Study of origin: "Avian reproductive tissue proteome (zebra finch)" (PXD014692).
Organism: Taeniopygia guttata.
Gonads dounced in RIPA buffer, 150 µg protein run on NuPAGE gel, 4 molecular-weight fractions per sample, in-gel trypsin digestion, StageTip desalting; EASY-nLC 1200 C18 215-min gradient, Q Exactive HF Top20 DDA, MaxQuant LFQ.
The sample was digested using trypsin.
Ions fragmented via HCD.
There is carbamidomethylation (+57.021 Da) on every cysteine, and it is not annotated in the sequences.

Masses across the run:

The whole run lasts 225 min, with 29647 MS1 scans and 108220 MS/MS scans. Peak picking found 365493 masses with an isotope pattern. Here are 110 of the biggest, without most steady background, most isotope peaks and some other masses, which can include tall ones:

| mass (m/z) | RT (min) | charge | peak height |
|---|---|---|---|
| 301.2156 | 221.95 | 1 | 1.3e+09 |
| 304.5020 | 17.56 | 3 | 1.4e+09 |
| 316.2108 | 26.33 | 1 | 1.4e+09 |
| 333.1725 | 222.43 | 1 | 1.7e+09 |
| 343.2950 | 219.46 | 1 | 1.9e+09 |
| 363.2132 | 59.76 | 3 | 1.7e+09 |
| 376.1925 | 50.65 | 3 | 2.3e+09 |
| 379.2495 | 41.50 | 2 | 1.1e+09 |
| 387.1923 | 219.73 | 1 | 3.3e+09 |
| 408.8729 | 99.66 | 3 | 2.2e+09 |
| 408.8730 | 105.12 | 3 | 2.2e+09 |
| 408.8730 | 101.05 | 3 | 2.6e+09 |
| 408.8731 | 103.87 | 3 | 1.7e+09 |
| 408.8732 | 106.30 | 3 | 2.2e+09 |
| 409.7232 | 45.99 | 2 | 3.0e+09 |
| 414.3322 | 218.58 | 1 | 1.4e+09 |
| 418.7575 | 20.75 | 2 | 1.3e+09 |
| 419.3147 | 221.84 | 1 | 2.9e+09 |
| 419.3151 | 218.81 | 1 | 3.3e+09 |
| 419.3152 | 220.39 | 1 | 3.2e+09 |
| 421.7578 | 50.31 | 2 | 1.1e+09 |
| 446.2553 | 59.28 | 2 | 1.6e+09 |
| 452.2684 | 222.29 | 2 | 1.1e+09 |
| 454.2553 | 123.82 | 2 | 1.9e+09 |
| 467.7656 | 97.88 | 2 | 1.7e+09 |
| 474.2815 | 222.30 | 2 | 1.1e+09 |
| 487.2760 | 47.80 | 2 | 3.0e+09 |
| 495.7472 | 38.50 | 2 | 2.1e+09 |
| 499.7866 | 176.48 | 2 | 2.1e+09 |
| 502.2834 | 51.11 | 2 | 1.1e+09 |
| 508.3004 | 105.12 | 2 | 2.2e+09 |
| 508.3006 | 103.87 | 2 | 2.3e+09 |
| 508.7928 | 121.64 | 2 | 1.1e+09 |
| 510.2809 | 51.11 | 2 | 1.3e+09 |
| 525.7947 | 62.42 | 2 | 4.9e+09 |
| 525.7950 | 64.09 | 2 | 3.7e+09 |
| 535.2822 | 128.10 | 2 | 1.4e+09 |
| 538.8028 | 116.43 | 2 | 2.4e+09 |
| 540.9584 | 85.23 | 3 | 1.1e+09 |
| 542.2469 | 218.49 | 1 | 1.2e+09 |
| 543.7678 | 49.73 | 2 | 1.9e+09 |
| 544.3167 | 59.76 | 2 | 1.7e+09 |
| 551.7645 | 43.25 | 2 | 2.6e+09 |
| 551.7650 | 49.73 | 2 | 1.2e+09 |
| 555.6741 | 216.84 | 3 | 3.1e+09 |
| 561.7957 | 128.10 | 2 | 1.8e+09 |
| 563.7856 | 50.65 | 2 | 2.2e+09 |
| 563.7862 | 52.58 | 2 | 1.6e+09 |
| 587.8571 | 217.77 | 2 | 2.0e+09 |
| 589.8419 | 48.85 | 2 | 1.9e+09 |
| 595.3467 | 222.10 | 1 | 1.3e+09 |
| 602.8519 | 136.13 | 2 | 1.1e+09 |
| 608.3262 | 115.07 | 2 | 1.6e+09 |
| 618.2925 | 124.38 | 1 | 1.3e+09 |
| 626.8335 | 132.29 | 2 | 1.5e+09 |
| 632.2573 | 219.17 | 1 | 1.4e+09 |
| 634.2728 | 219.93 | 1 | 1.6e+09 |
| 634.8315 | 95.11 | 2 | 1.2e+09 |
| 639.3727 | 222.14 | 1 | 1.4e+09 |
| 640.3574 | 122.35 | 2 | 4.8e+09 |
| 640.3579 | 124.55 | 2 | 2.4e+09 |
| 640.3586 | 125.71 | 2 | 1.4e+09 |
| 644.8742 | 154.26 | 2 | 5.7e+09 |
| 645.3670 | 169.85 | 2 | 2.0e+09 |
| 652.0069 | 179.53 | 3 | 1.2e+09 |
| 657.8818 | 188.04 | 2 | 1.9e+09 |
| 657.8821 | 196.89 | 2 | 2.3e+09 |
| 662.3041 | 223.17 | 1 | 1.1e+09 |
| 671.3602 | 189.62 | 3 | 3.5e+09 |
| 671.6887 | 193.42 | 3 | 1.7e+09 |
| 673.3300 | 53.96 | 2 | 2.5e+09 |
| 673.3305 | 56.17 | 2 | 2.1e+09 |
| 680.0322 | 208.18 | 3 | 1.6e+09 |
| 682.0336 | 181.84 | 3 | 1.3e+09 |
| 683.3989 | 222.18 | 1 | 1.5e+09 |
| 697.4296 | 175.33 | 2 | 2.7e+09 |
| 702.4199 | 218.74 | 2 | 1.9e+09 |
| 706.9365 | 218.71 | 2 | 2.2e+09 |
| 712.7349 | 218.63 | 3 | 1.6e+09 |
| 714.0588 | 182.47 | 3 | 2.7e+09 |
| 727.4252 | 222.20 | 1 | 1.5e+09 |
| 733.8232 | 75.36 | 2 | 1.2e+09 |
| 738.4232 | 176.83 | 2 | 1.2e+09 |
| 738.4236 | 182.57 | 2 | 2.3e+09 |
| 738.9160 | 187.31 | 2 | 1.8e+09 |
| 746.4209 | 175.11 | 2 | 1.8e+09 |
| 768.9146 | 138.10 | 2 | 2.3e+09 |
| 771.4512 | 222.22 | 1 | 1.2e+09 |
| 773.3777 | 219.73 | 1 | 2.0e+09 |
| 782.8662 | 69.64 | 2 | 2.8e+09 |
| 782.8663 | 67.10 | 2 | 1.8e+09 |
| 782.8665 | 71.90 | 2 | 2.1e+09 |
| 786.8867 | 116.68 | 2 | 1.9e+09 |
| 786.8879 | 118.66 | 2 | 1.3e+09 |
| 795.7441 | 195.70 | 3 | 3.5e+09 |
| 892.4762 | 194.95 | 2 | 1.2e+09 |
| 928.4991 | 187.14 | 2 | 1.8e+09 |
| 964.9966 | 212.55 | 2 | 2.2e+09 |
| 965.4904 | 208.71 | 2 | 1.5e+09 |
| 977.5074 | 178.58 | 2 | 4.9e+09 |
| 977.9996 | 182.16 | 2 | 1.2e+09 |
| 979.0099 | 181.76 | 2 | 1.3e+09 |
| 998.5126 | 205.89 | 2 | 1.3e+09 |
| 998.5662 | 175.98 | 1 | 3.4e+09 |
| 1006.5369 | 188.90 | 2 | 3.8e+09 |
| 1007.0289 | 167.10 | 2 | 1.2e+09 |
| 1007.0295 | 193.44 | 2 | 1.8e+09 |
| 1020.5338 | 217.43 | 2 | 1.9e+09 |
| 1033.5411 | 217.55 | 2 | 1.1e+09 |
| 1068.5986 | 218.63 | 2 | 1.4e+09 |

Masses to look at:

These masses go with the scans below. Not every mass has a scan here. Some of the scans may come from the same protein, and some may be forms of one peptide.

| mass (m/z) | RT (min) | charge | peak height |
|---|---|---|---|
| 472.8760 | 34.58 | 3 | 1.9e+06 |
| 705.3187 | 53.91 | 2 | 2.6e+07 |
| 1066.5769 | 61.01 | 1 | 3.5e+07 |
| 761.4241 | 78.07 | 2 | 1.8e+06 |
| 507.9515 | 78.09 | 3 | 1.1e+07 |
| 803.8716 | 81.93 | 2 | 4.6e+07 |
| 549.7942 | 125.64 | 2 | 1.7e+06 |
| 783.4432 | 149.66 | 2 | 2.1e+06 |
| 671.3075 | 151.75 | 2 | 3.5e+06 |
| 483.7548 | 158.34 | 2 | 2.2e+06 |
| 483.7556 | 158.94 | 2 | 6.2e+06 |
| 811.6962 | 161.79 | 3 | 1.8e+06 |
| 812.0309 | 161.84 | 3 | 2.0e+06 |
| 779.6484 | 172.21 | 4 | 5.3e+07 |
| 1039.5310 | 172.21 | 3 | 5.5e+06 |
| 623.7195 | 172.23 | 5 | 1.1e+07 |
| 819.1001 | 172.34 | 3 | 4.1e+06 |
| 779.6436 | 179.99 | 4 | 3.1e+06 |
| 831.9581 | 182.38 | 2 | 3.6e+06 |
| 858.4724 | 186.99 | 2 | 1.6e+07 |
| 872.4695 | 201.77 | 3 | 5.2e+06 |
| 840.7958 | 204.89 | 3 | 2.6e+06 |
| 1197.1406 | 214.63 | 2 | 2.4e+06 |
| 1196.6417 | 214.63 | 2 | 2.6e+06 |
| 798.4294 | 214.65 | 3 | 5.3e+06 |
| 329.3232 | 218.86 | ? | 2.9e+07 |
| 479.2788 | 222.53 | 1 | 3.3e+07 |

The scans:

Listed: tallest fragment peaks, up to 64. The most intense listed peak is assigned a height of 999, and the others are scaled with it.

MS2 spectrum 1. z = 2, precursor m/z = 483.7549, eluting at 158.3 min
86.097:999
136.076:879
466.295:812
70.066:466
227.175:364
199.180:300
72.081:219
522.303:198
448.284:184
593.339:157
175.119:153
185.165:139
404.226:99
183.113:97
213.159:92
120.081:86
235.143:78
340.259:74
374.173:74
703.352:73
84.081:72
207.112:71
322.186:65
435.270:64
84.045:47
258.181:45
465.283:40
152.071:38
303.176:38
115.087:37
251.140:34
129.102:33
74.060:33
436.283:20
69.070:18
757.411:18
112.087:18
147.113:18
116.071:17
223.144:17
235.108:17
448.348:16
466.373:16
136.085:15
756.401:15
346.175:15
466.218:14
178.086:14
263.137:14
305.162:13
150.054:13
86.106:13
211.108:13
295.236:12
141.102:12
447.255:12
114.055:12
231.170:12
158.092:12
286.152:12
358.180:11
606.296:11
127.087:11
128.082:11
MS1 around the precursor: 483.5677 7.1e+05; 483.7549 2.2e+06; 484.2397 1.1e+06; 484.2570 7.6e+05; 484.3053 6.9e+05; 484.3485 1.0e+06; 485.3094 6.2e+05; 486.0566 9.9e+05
Explained peaks: 72.081 imm(V), 84.045 a1, 86.097 imm(L/I), 112.087 imm(R-NH3), 120.081 imm(F), 136.076 imm(Y), 158.092 y1-NH3, 175.119 y1, 183.113 a2, 207.112 int YA-CO, 211.108 b2, 235.108 int YA, 235.143 int VY-CO, 263.137 int VY, 305.162 y2-NH3, 322.186 y2, 346.175 a3, 374.173 b3, 435.270 y3, 522.303 y4, 593.339 y5, 756.401 y6
Possible sequences:
- [Gln->pyro-Glu]-QVYASLFR [secure, 99%]
From: Complex III subunit 9 (UQCR10, B5G1I4)

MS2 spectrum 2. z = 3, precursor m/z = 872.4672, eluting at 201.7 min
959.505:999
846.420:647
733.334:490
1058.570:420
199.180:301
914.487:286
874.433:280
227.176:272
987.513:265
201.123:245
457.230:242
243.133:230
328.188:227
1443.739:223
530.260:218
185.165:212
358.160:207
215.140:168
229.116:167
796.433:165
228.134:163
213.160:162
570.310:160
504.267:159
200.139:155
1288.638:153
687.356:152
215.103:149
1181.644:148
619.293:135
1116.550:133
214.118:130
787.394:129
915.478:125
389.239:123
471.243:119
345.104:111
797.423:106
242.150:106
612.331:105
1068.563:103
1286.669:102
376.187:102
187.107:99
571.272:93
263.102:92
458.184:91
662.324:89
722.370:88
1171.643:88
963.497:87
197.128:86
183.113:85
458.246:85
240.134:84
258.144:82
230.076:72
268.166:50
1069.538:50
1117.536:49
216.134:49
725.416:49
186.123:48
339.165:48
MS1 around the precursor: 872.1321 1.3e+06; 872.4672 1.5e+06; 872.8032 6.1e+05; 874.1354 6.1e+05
Explained peaks: 183.113 int LS-H2O, 185.165 int LV-CO, 187.107 a2, 199.180 int II-CO, 200.139 int IN-CO, 201.123 int LS, 213.160 int LV, 215.103 b2, 215.140 int LE-CO, 216.134 int SK, 227.176 int II, 228.134 int IN, 229.116 int DL, 230.076 int ND, 243.133 int LE, 258.144 y2-H2O, 263.102 int FD, 268.166 int PGL, 328.188 b3, 345.104 int NDD, 358.160 y6-H2O^2, 376.187 int LFD, 389.239 y3, 457.230 b4, 458.184 int INDD, 471.243 y8-H2O^2, 504.267 y4, 530.260 int PGLFD, 570.310 b5, 619.293 y5, 722.370 b13^2, 733.334 y6, 846.420 y7, 914.487 b8, 915.478 y16^2, 959.505 y8, 1058.570 y9, 1068.563 b10, 1171.643 y10, 1181.644 b11, 1286.669 y11, 1443.739 b13
Possible sequences:
- VDLELSKEPGLFDLVIINDDLEK via the M+1 peak [secure, 99%]
From: Guanylate kinase (LOC100190410, H0YPP5)

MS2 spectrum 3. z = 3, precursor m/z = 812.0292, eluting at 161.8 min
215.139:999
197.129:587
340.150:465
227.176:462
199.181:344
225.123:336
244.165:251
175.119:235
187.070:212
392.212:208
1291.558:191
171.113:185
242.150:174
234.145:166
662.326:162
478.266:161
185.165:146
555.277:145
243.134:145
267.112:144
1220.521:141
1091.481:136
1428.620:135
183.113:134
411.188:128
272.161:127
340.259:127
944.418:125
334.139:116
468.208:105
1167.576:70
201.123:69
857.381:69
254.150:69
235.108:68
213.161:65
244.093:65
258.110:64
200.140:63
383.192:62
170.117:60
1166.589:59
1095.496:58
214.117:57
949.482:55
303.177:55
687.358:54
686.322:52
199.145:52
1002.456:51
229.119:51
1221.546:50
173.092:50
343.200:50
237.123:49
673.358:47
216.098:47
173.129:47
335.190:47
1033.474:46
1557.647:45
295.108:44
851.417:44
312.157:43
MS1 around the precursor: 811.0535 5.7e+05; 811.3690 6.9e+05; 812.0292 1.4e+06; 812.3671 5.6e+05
Explained peaks: 187.070 int DA, 201.123 int ID-CO, 215.139 a2, 225.123 b2-H2O, 229.119 int ID, 234.145 y2, 235.108 int FS, 243.134 b2, 244.093 int DAG, 258.110 int AGE, 295.108 int MY, 334.139 int GEF, 335.190 y3, 340.150 b3-H2O, 392.212 y4, 411.188 b4-H2O, 468.208 b5-H2O, 555.277 y5, 686.322 y6, 857.381 y8, 944.418 y9, 1002.456 y18^2, 1091.481 y10, 1220.521 y11, 1291.558 y12, 1428.620 y13, 1557.647 y14
Possible sequences:
- EIDAGEFIEHAEFSGNMYGTSK via the M+2 peak [secure, 99%]
From: Guanylate kinase (LOC100190410, H0YPP5)

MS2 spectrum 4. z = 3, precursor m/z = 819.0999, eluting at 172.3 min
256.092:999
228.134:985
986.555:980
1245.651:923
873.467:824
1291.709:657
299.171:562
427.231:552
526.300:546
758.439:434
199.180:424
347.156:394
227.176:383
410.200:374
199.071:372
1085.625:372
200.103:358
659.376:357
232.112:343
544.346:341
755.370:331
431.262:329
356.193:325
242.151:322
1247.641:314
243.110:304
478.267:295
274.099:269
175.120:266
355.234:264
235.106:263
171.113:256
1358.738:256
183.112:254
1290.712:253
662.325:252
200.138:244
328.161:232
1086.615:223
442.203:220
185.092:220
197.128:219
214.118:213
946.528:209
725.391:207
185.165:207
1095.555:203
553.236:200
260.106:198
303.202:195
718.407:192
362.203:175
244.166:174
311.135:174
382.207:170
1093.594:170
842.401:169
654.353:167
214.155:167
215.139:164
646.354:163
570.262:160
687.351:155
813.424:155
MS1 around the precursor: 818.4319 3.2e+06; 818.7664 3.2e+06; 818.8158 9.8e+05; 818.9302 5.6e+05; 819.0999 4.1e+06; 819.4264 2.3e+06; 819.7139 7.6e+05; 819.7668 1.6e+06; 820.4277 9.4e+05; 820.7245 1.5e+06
Explained peaks: 171.113 int AV, 200.103 int QA, 200.138 a3, 214.155 int QI-CO, 228.134 b3, 232.112 int CV-CO, 242.151 int QI, 243.110 int QN, 260.106 int CV, 299.171 int AVQ, 303.202 y3, 328.161 int QAQ, 356.193 b4, 410.200 b5-NH3, 427.231 b5, 431.262 y4, 442.203 int QAQN, 526.300 b6, 544.346 y5, 654.353 b7, 659.376 y6, 725.391 b8, 758.439 y7, 873.467 y8, 986.555 y9, 1085.625 y10, 1095.555 b11, 1245.651 y11, 1358.738 y12
Possible sequences:
- GAVQAVQAQNQICVLDVDIQGVK via the M+2 peak [secure, 98%]
From: Guanylate kinase (LOC100190410, H0YPP5)

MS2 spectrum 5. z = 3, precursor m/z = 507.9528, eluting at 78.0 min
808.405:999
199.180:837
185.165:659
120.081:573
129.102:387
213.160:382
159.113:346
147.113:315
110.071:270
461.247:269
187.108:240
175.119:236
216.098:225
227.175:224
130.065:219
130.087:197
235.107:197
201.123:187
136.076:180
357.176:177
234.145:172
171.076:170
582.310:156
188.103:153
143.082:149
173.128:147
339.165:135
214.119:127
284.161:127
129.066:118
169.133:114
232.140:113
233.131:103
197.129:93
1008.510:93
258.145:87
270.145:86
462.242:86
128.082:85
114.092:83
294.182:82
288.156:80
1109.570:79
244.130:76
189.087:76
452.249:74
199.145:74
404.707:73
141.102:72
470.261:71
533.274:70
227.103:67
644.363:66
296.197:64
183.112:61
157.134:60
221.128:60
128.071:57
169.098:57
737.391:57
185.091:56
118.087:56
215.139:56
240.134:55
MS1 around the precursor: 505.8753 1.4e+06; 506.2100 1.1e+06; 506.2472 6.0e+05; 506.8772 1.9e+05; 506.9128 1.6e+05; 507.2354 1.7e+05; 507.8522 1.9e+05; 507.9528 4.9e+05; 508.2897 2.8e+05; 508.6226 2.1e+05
Explained peaks: 110.071 imm(H), 175.119 y1, 199.180 a2, 227.175 b2, 270.145 int SVT-H2O, 288.156 int SVT, 296.197 b3-H2O, 404.707 y7^2, 461.247 y8^2, 582.310 y5, 808.405 y7, 1109.570 y10
Possible sequences:
- IISVTSLPEGHNVR [secure, 99%]
From: Adipose-secreted signaling protein (adissp, B5FX50)

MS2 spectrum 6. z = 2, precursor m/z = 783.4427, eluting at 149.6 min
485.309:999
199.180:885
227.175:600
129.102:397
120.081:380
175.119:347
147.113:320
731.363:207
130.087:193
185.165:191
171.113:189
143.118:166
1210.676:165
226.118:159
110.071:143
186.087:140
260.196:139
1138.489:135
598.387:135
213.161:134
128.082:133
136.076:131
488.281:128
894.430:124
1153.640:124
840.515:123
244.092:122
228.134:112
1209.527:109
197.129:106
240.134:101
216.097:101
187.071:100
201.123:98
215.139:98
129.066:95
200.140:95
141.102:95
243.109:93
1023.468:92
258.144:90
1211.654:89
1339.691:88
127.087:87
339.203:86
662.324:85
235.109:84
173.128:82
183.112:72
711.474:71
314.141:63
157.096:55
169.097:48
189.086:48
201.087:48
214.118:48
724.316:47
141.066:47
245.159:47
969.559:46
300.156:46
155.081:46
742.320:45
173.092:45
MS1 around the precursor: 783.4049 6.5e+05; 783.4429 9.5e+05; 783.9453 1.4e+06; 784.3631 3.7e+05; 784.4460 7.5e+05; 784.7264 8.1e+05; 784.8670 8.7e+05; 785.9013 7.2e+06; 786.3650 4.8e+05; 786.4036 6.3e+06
Explained peaks: 127.087 int GP-CO, 129.102 y1-H2O, 130.087 y1-NH3, 147.113 y1, 155.081 int GP, 187.071 int EG, 199.180 a2, 226.118 int PQ, 227.175 b2, 260.196 y2, 300.156 int LEG, 339.203 int IPQ, 485.309 y4, 598.387 y5, 711.474 y6, 840.515 y7, 969.559 y8, 1153.640 y10, 1210.676 y11, 1339.691 y12
Possible sequences:
- LLEGPSEEIIPQLK [secure, 99%]
From: catechol O-methyltransferase (COMT, H0ZDD3)
Likely interfering peptide: IGGQADEYGADALER, charge 2, m/z 782.87; its peaks: 171.113 b2, 175.119 y1, 228.134 b3, 488.281 y4, 731.363 y7, 894.430 y8, 1023.468 y9, 1209.527 y11

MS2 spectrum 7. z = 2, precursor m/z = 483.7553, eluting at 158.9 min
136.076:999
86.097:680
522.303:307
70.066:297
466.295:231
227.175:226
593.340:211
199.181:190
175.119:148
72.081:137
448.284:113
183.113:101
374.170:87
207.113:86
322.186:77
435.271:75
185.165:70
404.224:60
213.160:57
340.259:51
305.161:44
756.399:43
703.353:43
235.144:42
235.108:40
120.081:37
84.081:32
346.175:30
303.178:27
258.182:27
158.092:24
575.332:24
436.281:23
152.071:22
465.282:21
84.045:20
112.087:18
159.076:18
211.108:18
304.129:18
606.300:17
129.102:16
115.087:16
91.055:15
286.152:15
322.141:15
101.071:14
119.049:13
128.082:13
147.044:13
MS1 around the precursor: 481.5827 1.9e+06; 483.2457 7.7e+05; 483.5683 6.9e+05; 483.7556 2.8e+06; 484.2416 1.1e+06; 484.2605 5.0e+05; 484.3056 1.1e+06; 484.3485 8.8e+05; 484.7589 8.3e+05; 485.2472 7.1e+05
Same precursor as scan 1. The peaks in common include that scan's b2, b3, y1, y2, y3, y4, y5 and y6.
Explained peaks: 72.081 imm(V), 84.045 a1, 86.097 imm(L/I), 101.071 imm(Q), 112.087 imm(R-NH3), 120.081 imm(F), 136.076 imm(Y), 158.092 y1-NH3, 159.076 int AS, 175.119 y1, 183.113 a2, 207.113 int YA-CO, 211.108 b2, 235.108 int YA, 304.129 int YAS-H2O, 305.161 y2-NH3, 322.141 int YAS, 322.186 y2, 346.175 a3, 374.170 b3, 435.271 y3, 522.303 y4, 575.332 y5-H2O, 593.340 y5, 756.399 y6
Possible sequences:
- [Gln->pyro-Glu]-QVYASLFR [secure, 99%]
From: Complex III subunit 9 (UQCR10, B5G1I4)

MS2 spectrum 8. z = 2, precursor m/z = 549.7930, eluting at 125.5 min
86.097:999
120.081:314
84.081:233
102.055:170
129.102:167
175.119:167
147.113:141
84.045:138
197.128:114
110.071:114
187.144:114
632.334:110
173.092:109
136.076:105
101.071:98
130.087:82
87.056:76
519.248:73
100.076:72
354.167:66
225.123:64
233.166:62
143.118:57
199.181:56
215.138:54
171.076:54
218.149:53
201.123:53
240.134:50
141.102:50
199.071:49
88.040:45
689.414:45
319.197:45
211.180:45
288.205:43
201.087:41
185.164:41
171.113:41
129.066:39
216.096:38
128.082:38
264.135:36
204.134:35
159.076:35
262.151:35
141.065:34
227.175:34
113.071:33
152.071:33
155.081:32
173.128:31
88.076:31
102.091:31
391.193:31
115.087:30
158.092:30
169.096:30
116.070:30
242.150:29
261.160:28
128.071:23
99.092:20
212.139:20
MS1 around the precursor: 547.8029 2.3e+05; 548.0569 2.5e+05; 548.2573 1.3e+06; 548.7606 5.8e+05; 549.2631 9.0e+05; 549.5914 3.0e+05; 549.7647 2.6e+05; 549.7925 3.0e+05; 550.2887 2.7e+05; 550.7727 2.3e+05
Explained peaks: 84.045 a1, 86.097 imm(L/I), 101.071 imm(Q), 102.055 imm(E), 158.092 y1-NH3, 175.119 y1, 197.128 a2, 225.123 b2, 262.151 y2, 354.167 b3, 391.193 y3, 519.248 y4, 632.334 y5
Possible sequences:
- [Gln->pyro-Glu]-QIEILQESR [secure, 99%]
From: a variant or close relative of Tubulin-specific chaperone A (TBCA, H0Z0J2)

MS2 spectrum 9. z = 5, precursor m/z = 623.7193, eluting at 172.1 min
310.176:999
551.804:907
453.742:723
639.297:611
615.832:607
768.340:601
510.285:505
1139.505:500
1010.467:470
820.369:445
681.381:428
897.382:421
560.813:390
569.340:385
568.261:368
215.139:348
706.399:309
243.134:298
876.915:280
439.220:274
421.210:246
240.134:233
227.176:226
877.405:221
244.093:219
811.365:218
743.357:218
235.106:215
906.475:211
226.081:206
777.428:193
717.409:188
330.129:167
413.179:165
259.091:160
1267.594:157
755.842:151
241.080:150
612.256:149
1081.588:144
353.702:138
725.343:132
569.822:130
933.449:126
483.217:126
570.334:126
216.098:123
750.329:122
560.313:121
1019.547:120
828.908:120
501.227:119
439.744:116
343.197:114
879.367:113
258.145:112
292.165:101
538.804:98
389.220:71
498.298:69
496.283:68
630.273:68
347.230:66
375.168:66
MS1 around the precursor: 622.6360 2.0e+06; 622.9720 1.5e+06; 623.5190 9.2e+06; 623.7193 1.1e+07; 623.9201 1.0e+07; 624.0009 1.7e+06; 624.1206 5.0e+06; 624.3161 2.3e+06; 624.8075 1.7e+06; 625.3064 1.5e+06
Explained peaks: 215.139 int LT, 216.098 int EN-CO, 226.081 int EN-H2O, 227.176 int LL, 240.134 int EK-H2O, 241.080 int EE-H2O, 243.134 int LE, 244.093 int EN, 258.145 int EK, 259.091 int EE, 292.165 y2-H2O, 310.176 y2, 330.129 int EEA, 343.197 int LTQ, 353.702 b6^2, 389.220 b7^2, 421.210 y3-H2O, 439.220 y3, 453.742 b8^2, 498.298 b4, 501.227 int ENEK, 510.285 b9^2, 551.804 b10-H2O^2, 560.813 b10^2, 568.261 y4, 569.340 b5, 615.832 b11-H2O^2, 639.297 y5, 681.381 b12^2, 706.399 b6, 750.329 y6-H2O, 755.842 y12^2, 768.340 y6, 777.428 b7, 811.365 y13-H2O^2, 820.369 y13^2, 876.915 y14^2, 879.367 y7-H2O, 897.382 y7, 906.475 b8, 933.449 y15^2, 1010.467 y8, 1019.547 b9, 1139.505 y9, 1267.594 y10
Possible sequences:
- RLEVAHAELTQLLENEKELEEAEEYK via the M+1 peak [secure, 99%]
From: Tubulin-specific chaperone A (TBCA, H0Z0J2)

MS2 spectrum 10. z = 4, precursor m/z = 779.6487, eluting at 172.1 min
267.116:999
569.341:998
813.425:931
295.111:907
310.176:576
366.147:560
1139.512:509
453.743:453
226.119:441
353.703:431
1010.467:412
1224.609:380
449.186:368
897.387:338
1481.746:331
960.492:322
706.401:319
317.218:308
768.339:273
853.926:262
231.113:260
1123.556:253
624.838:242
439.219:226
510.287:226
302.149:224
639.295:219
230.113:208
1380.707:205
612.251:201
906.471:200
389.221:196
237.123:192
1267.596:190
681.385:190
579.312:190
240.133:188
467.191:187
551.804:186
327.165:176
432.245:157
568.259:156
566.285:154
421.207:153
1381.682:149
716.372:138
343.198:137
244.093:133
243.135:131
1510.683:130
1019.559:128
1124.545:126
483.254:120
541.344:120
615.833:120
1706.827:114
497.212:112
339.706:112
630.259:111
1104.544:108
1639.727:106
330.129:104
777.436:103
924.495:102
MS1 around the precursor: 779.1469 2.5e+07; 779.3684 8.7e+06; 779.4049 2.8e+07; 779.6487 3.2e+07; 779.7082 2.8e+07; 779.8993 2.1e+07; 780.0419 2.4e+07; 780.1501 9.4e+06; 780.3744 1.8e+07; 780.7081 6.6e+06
Explained peaks: 230.113 int TQ, 243.135 int LE, 244.093 int EN, 310.176 y2, 330.129 int EEA, 343.198 int LTQ, 353.703 b6^2, 389.221 b7^2, 421.207 y3-H2O, 439.219 y3, 453.743 b8^2, 510.287 b9^2, 541.344 a5, 551.804 b10-H2O^2, 568.259 y4, 569.341 b5, 615.833 b11-H2O^2, 624.838 b11^2, 639.295 y5, 681.385 b12^2, 706.401 b6, 768.339 y6, 777.436 b7, 897.387 y7, 906.471 b8, 1010.467 y8, 1019.559 b9, 1104.544 y18^2, 1139.512 y9, 1267.596 y10, 1510.683 y12, 1639.727 y13
Possible sequences:
- RLEVAHAELTQLLENEKELEEAEEYK via the M+2 peak [secure, 99%]
From: Tubulin-specific chaperone A (TBCA, H0Z0J2)

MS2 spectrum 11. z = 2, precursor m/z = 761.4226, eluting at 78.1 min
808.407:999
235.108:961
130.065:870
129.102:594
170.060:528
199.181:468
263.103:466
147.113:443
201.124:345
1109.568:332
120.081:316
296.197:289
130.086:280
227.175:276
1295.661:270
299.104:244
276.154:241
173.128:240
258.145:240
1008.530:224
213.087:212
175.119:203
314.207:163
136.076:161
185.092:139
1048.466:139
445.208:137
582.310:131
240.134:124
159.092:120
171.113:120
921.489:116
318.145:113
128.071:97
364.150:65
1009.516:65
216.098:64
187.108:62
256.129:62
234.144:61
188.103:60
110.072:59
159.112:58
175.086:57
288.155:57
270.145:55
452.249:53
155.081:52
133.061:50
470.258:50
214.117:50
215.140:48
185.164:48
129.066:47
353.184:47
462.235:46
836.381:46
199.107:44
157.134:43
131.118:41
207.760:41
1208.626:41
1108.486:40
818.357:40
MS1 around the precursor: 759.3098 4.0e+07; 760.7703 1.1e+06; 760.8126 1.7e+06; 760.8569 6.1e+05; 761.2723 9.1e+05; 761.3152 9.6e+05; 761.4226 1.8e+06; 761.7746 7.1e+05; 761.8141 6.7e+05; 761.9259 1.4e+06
The same neutral mass as scan 5, in a different charge state and at about the same time. Shared peaks include that scan's b2, y1, y5, y7 and y10.
Explained peaks: 110.072 imm(H), 175.119 y1, 199.181 a2, 227.175 b2, 270.145 int SVT-H2O, 288.155 int SVT, 296.197 b3-H2O, 314.207 b3, 582.310 y5, 808.407 y7, 921.489 y8, 1008.530 y9, 1109.568 y10, 1208.626 y11, 1295.661 y12
Possible sequences:
- IISVTSLPEGHNVR [secure, 99%]
From: Adipose-secreted signaling protein (adissp, B5FX50)

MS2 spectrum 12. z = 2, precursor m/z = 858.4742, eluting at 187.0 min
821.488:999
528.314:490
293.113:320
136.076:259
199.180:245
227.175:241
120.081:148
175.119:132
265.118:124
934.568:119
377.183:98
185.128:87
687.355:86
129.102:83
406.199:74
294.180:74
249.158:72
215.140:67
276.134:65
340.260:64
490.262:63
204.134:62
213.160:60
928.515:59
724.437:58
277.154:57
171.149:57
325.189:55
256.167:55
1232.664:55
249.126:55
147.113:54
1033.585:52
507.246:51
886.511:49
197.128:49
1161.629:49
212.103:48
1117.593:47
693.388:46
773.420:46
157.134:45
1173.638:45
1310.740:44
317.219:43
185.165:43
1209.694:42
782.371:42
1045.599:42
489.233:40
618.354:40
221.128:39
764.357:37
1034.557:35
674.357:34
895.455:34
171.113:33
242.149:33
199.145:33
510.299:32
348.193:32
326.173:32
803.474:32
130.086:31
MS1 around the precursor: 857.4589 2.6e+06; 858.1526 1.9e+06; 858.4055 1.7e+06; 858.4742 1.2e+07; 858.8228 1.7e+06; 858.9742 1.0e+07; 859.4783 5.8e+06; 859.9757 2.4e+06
Explained peaks: 120.081 imm(F), 129.102 y1-H2O, 130.086 y1-NH3, 136.076 imm(Y), 147.113 y1, 171.113 int LG, 197.128 int PV, 204.134 y2, 212.103 int PN, 215.140 int IT, 242.149 int QL, 265.118 a2, 276.134 int FQ, 293.113 b2, 294.180 int PPV, 317.219 y3, 325.189 int PNL, 377.183 int TFQ, 406.199 b3, 489.233 b4-H2O, 490.262 int ITFQ, 507.246 b4, 528.314 y5, 724.437 y7, 764.357 b6-H2O, 782.371 b6, 821.488 y8, 895.455 b7, 934.568 y9, 1045.599 y10-NH3, 1209.694 y11, 1310.740 y12
Possible sequences:
- YEITFQLPPVPNLGK [secure, 99%]
From: Adipose-secreted signaling protein (adissp, B5FX50)

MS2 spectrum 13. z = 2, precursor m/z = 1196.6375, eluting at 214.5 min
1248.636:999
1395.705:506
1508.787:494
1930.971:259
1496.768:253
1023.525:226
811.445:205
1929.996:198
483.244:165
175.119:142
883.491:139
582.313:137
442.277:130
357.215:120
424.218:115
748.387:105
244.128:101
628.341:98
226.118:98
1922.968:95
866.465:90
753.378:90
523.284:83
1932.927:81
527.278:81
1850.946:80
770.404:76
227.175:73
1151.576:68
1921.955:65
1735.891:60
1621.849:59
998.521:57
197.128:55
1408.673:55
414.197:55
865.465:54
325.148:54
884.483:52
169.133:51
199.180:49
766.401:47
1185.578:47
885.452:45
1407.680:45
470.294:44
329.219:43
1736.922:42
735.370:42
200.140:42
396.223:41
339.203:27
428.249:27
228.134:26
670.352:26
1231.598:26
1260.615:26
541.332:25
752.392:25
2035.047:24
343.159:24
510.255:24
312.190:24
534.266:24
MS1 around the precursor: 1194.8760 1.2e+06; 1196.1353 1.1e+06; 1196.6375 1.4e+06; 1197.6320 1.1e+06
Explained peaks: 175.119 y1, 199.180 int LL-CO, 200.140 int NI-CO, 226.118 b3-H2O, 227.175 int LL, 228.134 int NI, 244.128 b3, 329.219 a4, 339.203 b4-H2O, 343.159 int DNI, 357.215 b4, 414.197 int LADN, 470.294 b5, 534.266 y4-NH3, 541.332 b6, 752.392 b8-H2O, 753.378 b8-NH3, 770.404 b8, 811.445 y6, 865.465 b9-H2O, 866.465 b9-NH3, 883.491 b9, 1023.525 y8, 1151.576 y10, 1231.598 y11-NH3, 1248.636 y11, 1395.705 y12, 1508.787 y13, 1621.849 y14, 1735.891 y15, 1850.946 y16, 1921.955 y17, 1922.968 y17+i, 2035.047 y18
Possible sequences:
- GSVLLADNIIFPGAPDFLNYVR via the M+1 peak [secure, 99%]
From: catechol O-methyltransferase (COMT, H0ZDD3)

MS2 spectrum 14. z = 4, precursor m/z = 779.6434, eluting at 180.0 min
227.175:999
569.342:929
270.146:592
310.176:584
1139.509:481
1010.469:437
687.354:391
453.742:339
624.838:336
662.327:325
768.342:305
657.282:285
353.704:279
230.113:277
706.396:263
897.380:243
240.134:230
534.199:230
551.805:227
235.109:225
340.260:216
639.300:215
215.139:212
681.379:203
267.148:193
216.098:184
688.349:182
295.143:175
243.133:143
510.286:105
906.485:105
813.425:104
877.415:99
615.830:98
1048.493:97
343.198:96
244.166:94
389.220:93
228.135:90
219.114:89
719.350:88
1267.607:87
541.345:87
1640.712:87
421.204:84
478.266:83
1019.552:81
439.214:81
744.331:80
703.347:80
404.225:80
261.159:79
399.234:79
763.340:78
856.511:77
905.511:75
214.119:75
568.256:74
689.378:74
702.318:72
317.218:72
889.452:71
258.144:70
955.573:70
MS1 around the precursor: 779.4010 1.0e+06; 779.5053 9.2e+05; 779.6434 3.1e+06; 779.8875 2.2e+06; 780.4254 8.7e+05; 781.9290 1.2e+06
Explained peaks: 215.139 int LT, 227.175 int LL, 230.113 int TQ, 240.134 int EK-H2O, 243.133 int LE, 258.144 int EK, 310.176 y2, 343.198 int LTQ, 353.704 b6^2, 389.220 b7^2, 399.234 b3, 421.204 y3-H2O, 439.214 y3, 453.742 b8^2, 510.286 b9^2, 541.345 a5, 551.805 b10-H2O^2, 568.256 y4, 569.342 b5, 615.830 b11-H2O^2, 624.838 b11^2, 639.300 y5, 681.379 b12^2, 689.378 b6-NH3, 706.396 b6, 768.342 y6, 877.415 y14^2, 889.452 b8-NH3, 897.380 y7, 906.485 b8, 1010.469 y8, 1019.552 b9, 1048.493 y17^2, 1139.509 y9, 1267.607 y10, 1640.712 y13
Possible sequences:
- RLEVAHAELTQLLEN[Deamidated]EKELEEAEEYK via the M+1 peak [probable, 90%]
From: Tubulin-specific chaperone A (TBCA, H0Z0J2)

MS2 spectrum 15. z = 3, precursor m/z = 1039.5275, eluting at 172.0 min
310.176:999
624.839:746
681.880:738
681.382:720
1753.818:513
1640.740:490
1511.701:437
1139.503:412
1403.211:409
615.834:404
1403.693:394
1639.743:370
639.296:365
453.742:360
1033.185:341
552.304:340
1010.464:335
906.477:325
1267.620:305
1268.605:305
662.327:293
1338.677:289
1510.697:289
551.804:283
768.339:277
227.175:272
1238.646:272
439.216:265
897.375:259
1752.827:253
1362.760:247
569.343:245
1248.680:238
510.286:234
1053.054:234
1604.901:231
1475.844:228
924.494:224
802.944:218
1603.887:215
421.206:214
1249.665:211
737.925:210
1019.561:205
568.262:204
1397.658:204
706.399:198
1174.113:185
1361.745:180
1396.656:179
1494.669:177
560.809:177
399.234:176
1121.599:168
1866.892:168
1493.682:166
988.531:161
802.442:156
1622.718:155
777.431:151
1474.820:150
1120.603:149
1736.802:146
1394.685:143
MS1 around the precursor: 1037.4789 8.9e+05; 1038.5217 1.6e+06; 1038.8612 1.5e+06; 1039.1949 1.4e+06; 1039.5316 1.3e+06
Explained peaks: 227.175 int LL, 310.176 y2, 399.234 b3, 421.206 y3-H2O, 439.216 y3, 453.742 b8^2, 510.286 b9^2, 551.804 b10-H2O^2, 552.304 b5-NH3, 560.809 b10^2, 568.262 y4, 569.343 b5, 615.834 b11-H2O^2, 624.839 b11^2, 639.296 y5, 681.382 b12^2, 681.880 b12^2+i, 706.399 b6, 737.925 b13^2, 768.339 y6, 777.431 b7, 802.442 b14^2, 802.944 b14^2+i, 897.375 y7, 906.477 b8, 924.494 b16^2, 988.531 b17^2, 1010.464 y8, 1019.561 b9, 1033.185 p-NH3^3, 1053.054 b18^2, 1120.603 b10, 1121.599 b10+i, 1139.503 y9, 1174.113 b20^2, 1238.646 b21^2, 1248.680 b11, 1267.620 y10, 1338.677 b23^2, 1361.745 b12, 1362.760 b12+i, 1394.685 b24-NH3^2, 1396.656 y11, 1397.658 y11+i, 1403.211 b24^2, 1474.820 b13, 1493.682 y12-H2O, 1494.669 y12-NH3, 1511.701 y12, 1603.887 b14, 1604.901 b14+i, 1622.718 y13-H2O, 1640.740 y13, 1736.802 y14-NH3, 1753.818 y14, 1866.892 y15
Possible sequences:
- RLEVAHAELTQLLEN[Deamidated]EKELEEAEEYK via the M+2 peak [favoured, 80%]
- RLEVAHAELTQLLENEKELEEAEEYK via the M+3 peak [outside chance, 10%]
Either deamidation, or the instrument picked a heavier isotope.
From: Tubulin-specific chaperone A (TBCA, H0Z0J2)

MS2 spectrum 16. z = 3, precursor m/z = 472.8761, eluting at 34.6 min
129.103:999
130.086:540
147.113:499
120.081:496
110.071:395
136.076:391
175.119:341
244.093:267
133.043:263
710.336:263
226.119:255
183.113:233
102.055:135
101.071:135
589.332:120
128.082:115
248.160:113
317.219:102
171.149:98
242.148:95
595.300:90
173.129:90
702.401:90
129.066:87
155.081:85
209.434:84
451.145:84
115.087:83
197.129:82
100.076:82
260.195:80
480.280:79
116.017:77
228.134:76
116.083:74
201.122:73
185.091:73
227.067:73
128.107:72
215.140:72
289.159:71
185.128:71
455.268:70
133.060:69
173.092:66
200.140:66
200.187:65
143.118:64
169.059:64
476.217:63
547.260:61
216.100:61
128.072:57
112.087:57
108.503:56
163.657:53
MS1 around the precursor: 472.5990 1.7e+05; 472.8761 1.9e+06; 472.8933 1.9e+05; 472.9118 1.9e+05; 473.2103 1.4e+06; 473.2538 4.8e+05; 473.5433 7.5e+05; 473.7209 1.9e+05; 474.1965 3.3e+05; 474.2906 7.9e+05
Explained peaks: 102.055 imm(E), 129.103 y1-H2O, 130.086 y1-NH3, 133.043 imm(C(cam)), 136.076 imm(Y), 147.113 y1, 260.195 y2, 317.219 y3, 451.145 int DDYG, 476.217 b4, 480.280 y4, 547.260 b5, 595.300 y5, 710.336 y6
Possible sequences:
- M[Oxidation]KAEACDDYGIK [secure, 99%]
From: Tubulin-specific chaperone A (TBCA, H0Z0J2)

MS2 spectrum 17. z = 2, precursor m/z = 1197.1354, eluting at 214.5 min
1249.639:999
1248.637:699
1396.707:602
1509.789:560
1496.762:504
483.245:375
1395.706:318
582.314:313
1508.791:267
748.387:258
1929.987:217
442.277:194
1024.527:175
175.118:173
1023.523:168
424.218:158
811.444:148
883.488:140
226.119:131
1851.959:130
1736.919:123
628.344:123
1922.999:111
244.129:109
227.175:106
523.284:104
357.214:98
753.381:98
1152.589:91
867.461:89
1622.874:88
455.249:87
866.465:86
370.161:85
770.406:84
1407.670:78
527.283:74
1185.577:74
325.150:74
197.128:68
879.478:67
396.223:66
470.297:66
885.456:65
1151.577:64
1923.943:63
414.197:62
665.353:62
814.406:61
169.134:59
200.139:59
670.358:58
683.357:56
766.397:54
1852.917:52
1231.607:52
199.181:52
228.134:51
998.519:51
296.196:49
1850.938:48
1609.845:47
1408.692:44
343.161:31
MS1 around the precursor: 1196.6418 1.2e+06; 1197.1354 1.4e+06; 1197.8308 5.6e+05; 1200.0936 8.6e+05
Explained peaks: 175.118 y1, 226.119 b3-H2O, 244.129 b3, 343.161 int DNI, 357.214 b4, 414.197 int LADN, 470.297 b5, 753.381 b8-NH3, 770.406 b8, 811.444 y6, 866.465 b9-NH3, 867.461 b9-NH3+i, 883.488 b9, 1023.523 y8, 1024.527 y8+i, 1151.577 y10, 1152.589 y10+i, 1231.607 y11-NH3, 1248.637 y11, 1249.639 y11+i, 1395.706 y12, 1396.707 y12+i, 1508.791 y13, 1509.789 y13+i, 1850.938 y16
Possible sequences:
- GSVLLADNIIFPGAPDFLNYVR via the M+2 peak [secure, 99%]
From: catechol O-methyltransferase (COMT, H0ZDD3)

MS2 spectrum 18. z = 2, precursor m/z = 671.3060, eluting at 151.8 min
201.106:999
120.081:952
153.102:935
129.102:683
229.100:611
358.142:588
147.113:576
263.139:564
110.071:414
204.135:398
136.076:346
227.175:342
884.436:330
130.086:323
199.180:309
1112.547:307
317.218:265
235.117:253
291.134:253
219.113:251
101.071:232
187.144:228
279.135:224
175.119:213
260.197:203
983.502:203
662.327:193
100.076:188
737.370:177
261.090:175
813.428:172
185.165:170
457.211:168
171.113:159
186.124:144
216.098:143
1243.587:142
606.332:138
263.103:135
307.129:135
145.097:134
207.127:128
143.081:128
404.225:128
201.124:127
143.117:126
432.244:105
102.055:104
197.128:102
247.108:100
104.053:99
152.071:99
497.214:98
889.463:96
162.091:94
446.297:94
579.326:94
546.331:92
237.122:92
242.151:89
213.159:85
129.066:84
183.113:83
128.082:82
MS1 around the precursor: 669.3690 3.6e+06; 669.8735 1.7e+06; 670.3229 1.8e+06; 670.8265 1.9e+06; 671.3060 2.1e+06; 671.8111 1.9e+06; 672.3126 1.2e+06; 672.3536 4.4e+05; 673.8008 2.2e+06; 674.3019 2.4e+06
Explained peaks: no ion series assigned
Possible sequences: unknown

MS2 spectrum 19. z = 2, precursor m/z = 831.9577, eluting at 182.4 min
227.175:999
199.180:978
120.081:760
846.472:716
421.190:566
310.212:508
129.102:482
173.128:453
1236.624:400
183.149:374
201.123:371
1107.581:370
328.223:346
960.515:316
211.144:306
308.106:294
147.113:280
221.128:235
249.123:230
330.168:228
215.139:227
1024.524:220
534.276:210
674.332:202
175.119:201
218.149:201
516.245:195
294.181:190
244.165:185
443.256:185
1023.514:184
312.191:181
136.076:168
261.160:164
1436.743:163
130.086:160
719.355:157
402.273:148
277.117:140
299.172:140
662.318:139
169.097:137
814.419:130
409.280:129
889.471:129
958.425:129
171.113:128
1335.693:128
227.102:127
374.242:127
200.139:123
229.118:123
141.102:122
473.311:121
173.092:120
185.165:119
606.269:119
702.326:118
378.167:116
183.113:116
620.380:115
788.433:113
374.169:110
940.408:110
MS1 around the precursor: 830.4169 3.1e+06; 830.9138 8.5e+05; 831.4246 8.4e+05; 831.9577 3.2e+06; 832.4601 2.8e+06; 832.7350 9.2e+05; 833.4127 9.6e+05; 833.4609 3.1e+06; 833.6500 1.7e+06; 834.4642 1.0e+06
Explained peaks: 120.081 imm(F), 129.102 y1-H2O, 130.086 y1-NH3, 147.113 y1, 199.180 a2, 200.139 y2-H2O, 201.123 y2-NH3, 215.139 int LT, 218.149 y2, 227.102 int PE, 227.175 b2, 229.118 int VE, 249.123 int EF-CO, 277.117 int EF, 310.212 b3-H2O, 328.223 b3, 330.168 int TVE, 374.169 int PEF, 402.273 y4, 409.280 b4-H2O, 473.311 y5, 516.245 int PEFAA, 620.380 y6, 846.472 y8, 960.515 y9, 1107.581 y10, 1236.624 y11, 1335.693 y12, 1436.743 y13
Possible sequences:
- LLTVEFNPEFAAIAK [secure, 99%]
From: catechol O-methyltransferase (COMT, H0ZDD3)

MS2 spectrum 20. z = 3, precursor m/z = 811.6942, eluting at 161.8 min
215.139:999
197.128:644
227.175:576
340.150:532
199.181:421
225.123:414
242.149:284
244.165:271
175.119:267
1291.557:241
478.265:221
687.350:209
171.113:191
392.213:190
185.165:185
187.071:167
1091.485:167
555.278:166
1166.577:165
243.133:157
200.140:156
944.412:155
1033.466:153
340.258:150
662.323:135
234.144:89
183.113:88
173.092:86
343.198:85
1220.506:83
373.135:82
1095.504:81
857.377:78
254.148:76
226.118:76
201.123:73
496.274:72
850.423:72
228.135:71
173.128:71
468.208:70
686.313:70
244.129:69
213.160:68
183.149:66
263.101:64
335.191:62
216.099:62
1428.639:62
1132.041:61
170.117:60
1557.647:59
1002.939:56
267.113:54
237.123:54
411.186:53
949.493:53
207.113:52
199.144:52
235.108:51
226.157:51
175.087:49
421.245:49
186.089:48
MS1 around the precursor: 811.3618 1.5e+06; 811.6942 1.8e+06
Explained peaks: 215.139 a2, 225.123 b2-H2O, 234.144 y2, 243.133 b2, 335.191 y3, 340.150 b3-H2O, 373.135 int DAGE, 392.213 y4, 411.186 b4-H2O, 468.208 b5-H2O, 555.278 y5, 686.313 y6, 857.377 y8, 944.412 y9, 1091.485 y10, 1220.506 y11, 1291.557 y12, 1428.639 y13, 1557.647 y14
Possible sequences:
- EIDAGEFIEHAEFSGNMYGTSK via the M+1 peak [secure, 99%]
From: Guanylate kinase (LOC100190410, H0YPP5)

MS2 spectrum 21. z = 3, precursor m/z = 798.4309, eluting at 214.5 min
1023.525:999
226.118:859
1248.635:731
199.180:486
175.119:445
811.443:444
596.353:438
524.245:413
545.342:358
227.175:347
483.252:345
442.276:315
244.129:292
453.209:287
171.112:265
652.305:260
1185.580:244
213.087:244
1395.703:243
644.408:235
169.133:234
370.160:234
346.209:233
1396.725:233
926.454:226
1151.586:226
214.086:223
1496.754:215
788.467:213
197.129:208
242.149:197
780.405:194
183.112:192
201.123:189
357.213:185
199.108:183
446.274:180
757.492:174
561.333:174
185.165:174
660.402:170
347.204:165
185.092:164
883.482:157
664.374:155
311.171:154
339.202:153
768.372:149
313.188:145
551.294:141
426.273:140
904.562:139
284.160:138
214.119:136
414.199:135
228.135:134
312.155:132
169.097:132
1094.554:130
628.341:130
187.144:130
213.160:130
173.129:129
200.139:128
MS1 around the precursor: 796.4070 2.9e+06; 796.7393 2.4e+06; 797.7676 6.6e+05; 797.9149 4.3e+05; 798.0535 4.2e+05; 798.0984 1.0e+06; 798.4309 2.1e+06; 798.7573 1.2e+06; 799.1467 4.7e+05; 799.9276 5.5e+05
Explained peaks: 175.119 y1, 226.118 b3-H2O, 244.129 b3, 339.202 b4-H2O, 357.213 b4, 414.199 int LADN, 551.294 y4, 664.374 y5, 811.443 y6, 883.482 b9, 1023.525 y8, 1094.554 y9, 1151.586 y10, 1248.635 y11, 1395.703 y12
Possible sequences:
- GSVLLADNIIFPGAPDFLNYVR via the M+2 peak [secure, 99%]
From: catechol O-methyltransferase (COMT, H0ZDD3)

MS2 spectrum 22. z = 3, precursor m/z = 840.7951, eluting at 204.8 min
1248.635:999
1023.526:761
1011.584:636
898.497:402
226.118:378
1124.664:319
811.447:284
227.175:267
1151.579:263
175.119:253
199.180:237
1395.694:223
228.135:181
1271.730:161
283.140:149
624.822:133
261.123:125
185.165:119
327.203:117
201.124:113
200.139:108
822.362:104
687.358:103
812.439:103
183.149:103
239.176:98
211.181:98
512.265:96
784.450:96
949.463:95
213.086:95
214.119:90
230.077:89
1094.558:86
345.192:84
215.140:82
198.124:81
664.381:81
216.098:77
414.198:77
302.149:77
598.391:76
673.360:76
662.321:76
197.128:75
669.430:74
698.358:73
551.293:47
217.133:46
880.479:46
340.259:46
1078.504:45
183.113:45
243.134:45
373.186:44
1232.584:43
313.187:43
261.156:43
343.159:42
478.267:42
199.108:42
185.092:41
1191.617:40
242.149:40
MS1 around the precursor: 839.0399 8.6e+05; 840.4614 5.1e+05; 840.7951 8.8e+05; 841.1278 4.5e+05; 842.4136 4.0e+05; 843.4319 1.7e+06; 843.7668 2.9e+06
Explained peaks: 175.119 y1, 185.092 int PD-CO, 199.180 int LL-CO, 200.139 int NI-CO, 213.086 int PD, 226.118 int PGA, 227.175 int LL, 228.135 int NI, 230.077 int DN, 302.149 int FPG, 343.159 int DNI, 373.186 int FPGA, 414.198 int LADN, 512.265 y8^2, 551.293 y4, 598.391 b6, 624.822 y11^2, 664.381 y5, 669.430 b7, 698.358 y12^2, 784.450 b8, 811.447 y6, 880.479 b9-H2O, 898.497 b9, 1011.584 b10, 1023.526 y8, 1094.558 y9, 1124.664 b11, 1151.579 y10, 1248.635 y11, 1271.730 b12, 1395.694 y12
Possible sequences:
- KGSVLLADNIIFPGAPDFLNYVR via the M+1 peak [secure, 99%]
From: catechol O-methyltransferase (COMT, H0ZDD3)

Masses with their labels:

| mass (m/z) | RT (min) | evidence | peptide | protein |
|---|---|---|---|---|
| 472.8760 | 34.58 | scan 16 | M[Oxidation]KAEACDDYGIK | TBCA |
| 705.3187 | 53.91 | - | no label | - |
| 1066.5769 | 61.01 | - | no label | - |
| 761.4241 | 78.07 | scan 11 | IISVTSLPEGHNVR | adissp |
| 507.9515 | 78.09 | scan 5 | IISVTSLPEGHNVR | adissp |
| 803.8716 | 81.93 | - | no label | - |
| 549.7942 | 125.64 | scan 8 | [Gln->pyro-Glu]-QIEILQESR | a variant or close relative of TBCA |
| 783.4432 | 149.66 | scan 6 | LLEGPSEEIIPQLK | COMT |
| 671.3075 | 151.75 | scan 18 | no label | - |
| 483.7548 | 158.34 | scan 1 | [Gln->pyro-Glu]-QVYASLFR | UQCR10 |
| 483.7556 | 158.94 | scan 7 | [Gln->pyro-Glu]-QVYASLFR | UQCR10 |
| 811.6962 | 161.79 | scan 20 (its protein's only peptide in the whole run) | EIDAGEFIEHAEFSGNMYGTSK via the M+1 peak | Guanylate kinase (H0YPP5) (rests on one peptide) |
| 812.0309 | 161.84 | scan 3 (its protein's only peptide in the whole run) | EIDAGEFIEHAEFSGNMYGTSK via the M+2 peak | Guanylate kinase (H0YPP5) (rests on one peptide) |
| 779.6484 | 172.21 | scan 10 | RLEVAHAELTQLLENEKELEEAEEYK via the M+2 peak | TBCA |
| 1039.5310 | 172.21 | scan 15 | RLEVAHAELTQLLEN[Deamidated]EKELEEAEEYK via the M+2 peak (uncertain) | TBCA |
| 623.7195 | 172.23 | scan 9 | RLEVAHAELTQLLENEKELEEAEEYK via the M+1 peak | TBCA |
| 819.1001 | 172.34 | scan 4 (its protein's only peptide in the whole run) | GAVQAVQAQNQICVLDVDIQGVK via the M+2 peak | Guanylate kinase (H0YPP5) (rests on one peptide) |
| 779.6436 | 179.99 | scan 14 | RLEVAHAELTQLLEN[Deamidated]EKELEEAEEYK via the M+1 peak | TBCA |
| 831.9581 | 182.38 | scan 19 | LLTVEFNPEFAAIAK | COMT |
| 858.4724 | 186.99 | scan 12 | YEITFQLPPVPNLGK | adissp |
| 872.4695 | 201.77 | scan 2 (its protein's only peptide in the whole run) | VDLELSKEPGLFDLVIINDDLEK via the M+1 peak | Guanylate kinase (H0YPP5) (rests on one peptide) |
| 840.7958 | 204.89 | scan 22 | KGSVLLADNIIFPGAPDFLNYVR via the M+1 peak | COMT |
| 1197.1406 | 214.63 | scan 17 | GSVLLADNIIFPGAPDFLNYVR via the M+2 peak | COMT |
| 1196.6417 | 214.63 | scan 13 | GSVLLADNIIFPGAPDFLNYVR via the M+1 peak | COMT |
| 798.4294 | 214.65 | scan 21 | GSVLLADNIIFPGAPDFLNYVR via the M+2 peak | COMT |
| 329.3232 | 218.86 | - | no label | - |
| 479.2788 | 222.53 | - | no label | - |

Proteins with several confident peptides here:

- Scans 2, 3, 4 and 20: 3 peptides of Guanylate kinase (LOC100190410, H0YPP5). These scans cover residues 254-298 and 344-366 of its 388 residues.
- Scans 5, 11 and 12: 2 peptides of Adipose-secreted signaling protein (adissp, B5FX50). These scans cover residues 68-82 and 96-109 of its 176 residues.
- Scans 6, 13, 17, 19, 21 and 22: 4 peptides of catechol O-methyltransferase (COMT, H0ZDD3). These scans cover residues 177-191, 205-218 and 253-275 of its 305 residues.
- Scans 8, 9, 10, 14, 15 and 16: 3 peptides of Tubulin-specific chaperone A (TBCA, H0Z0J2) or of its close relatives.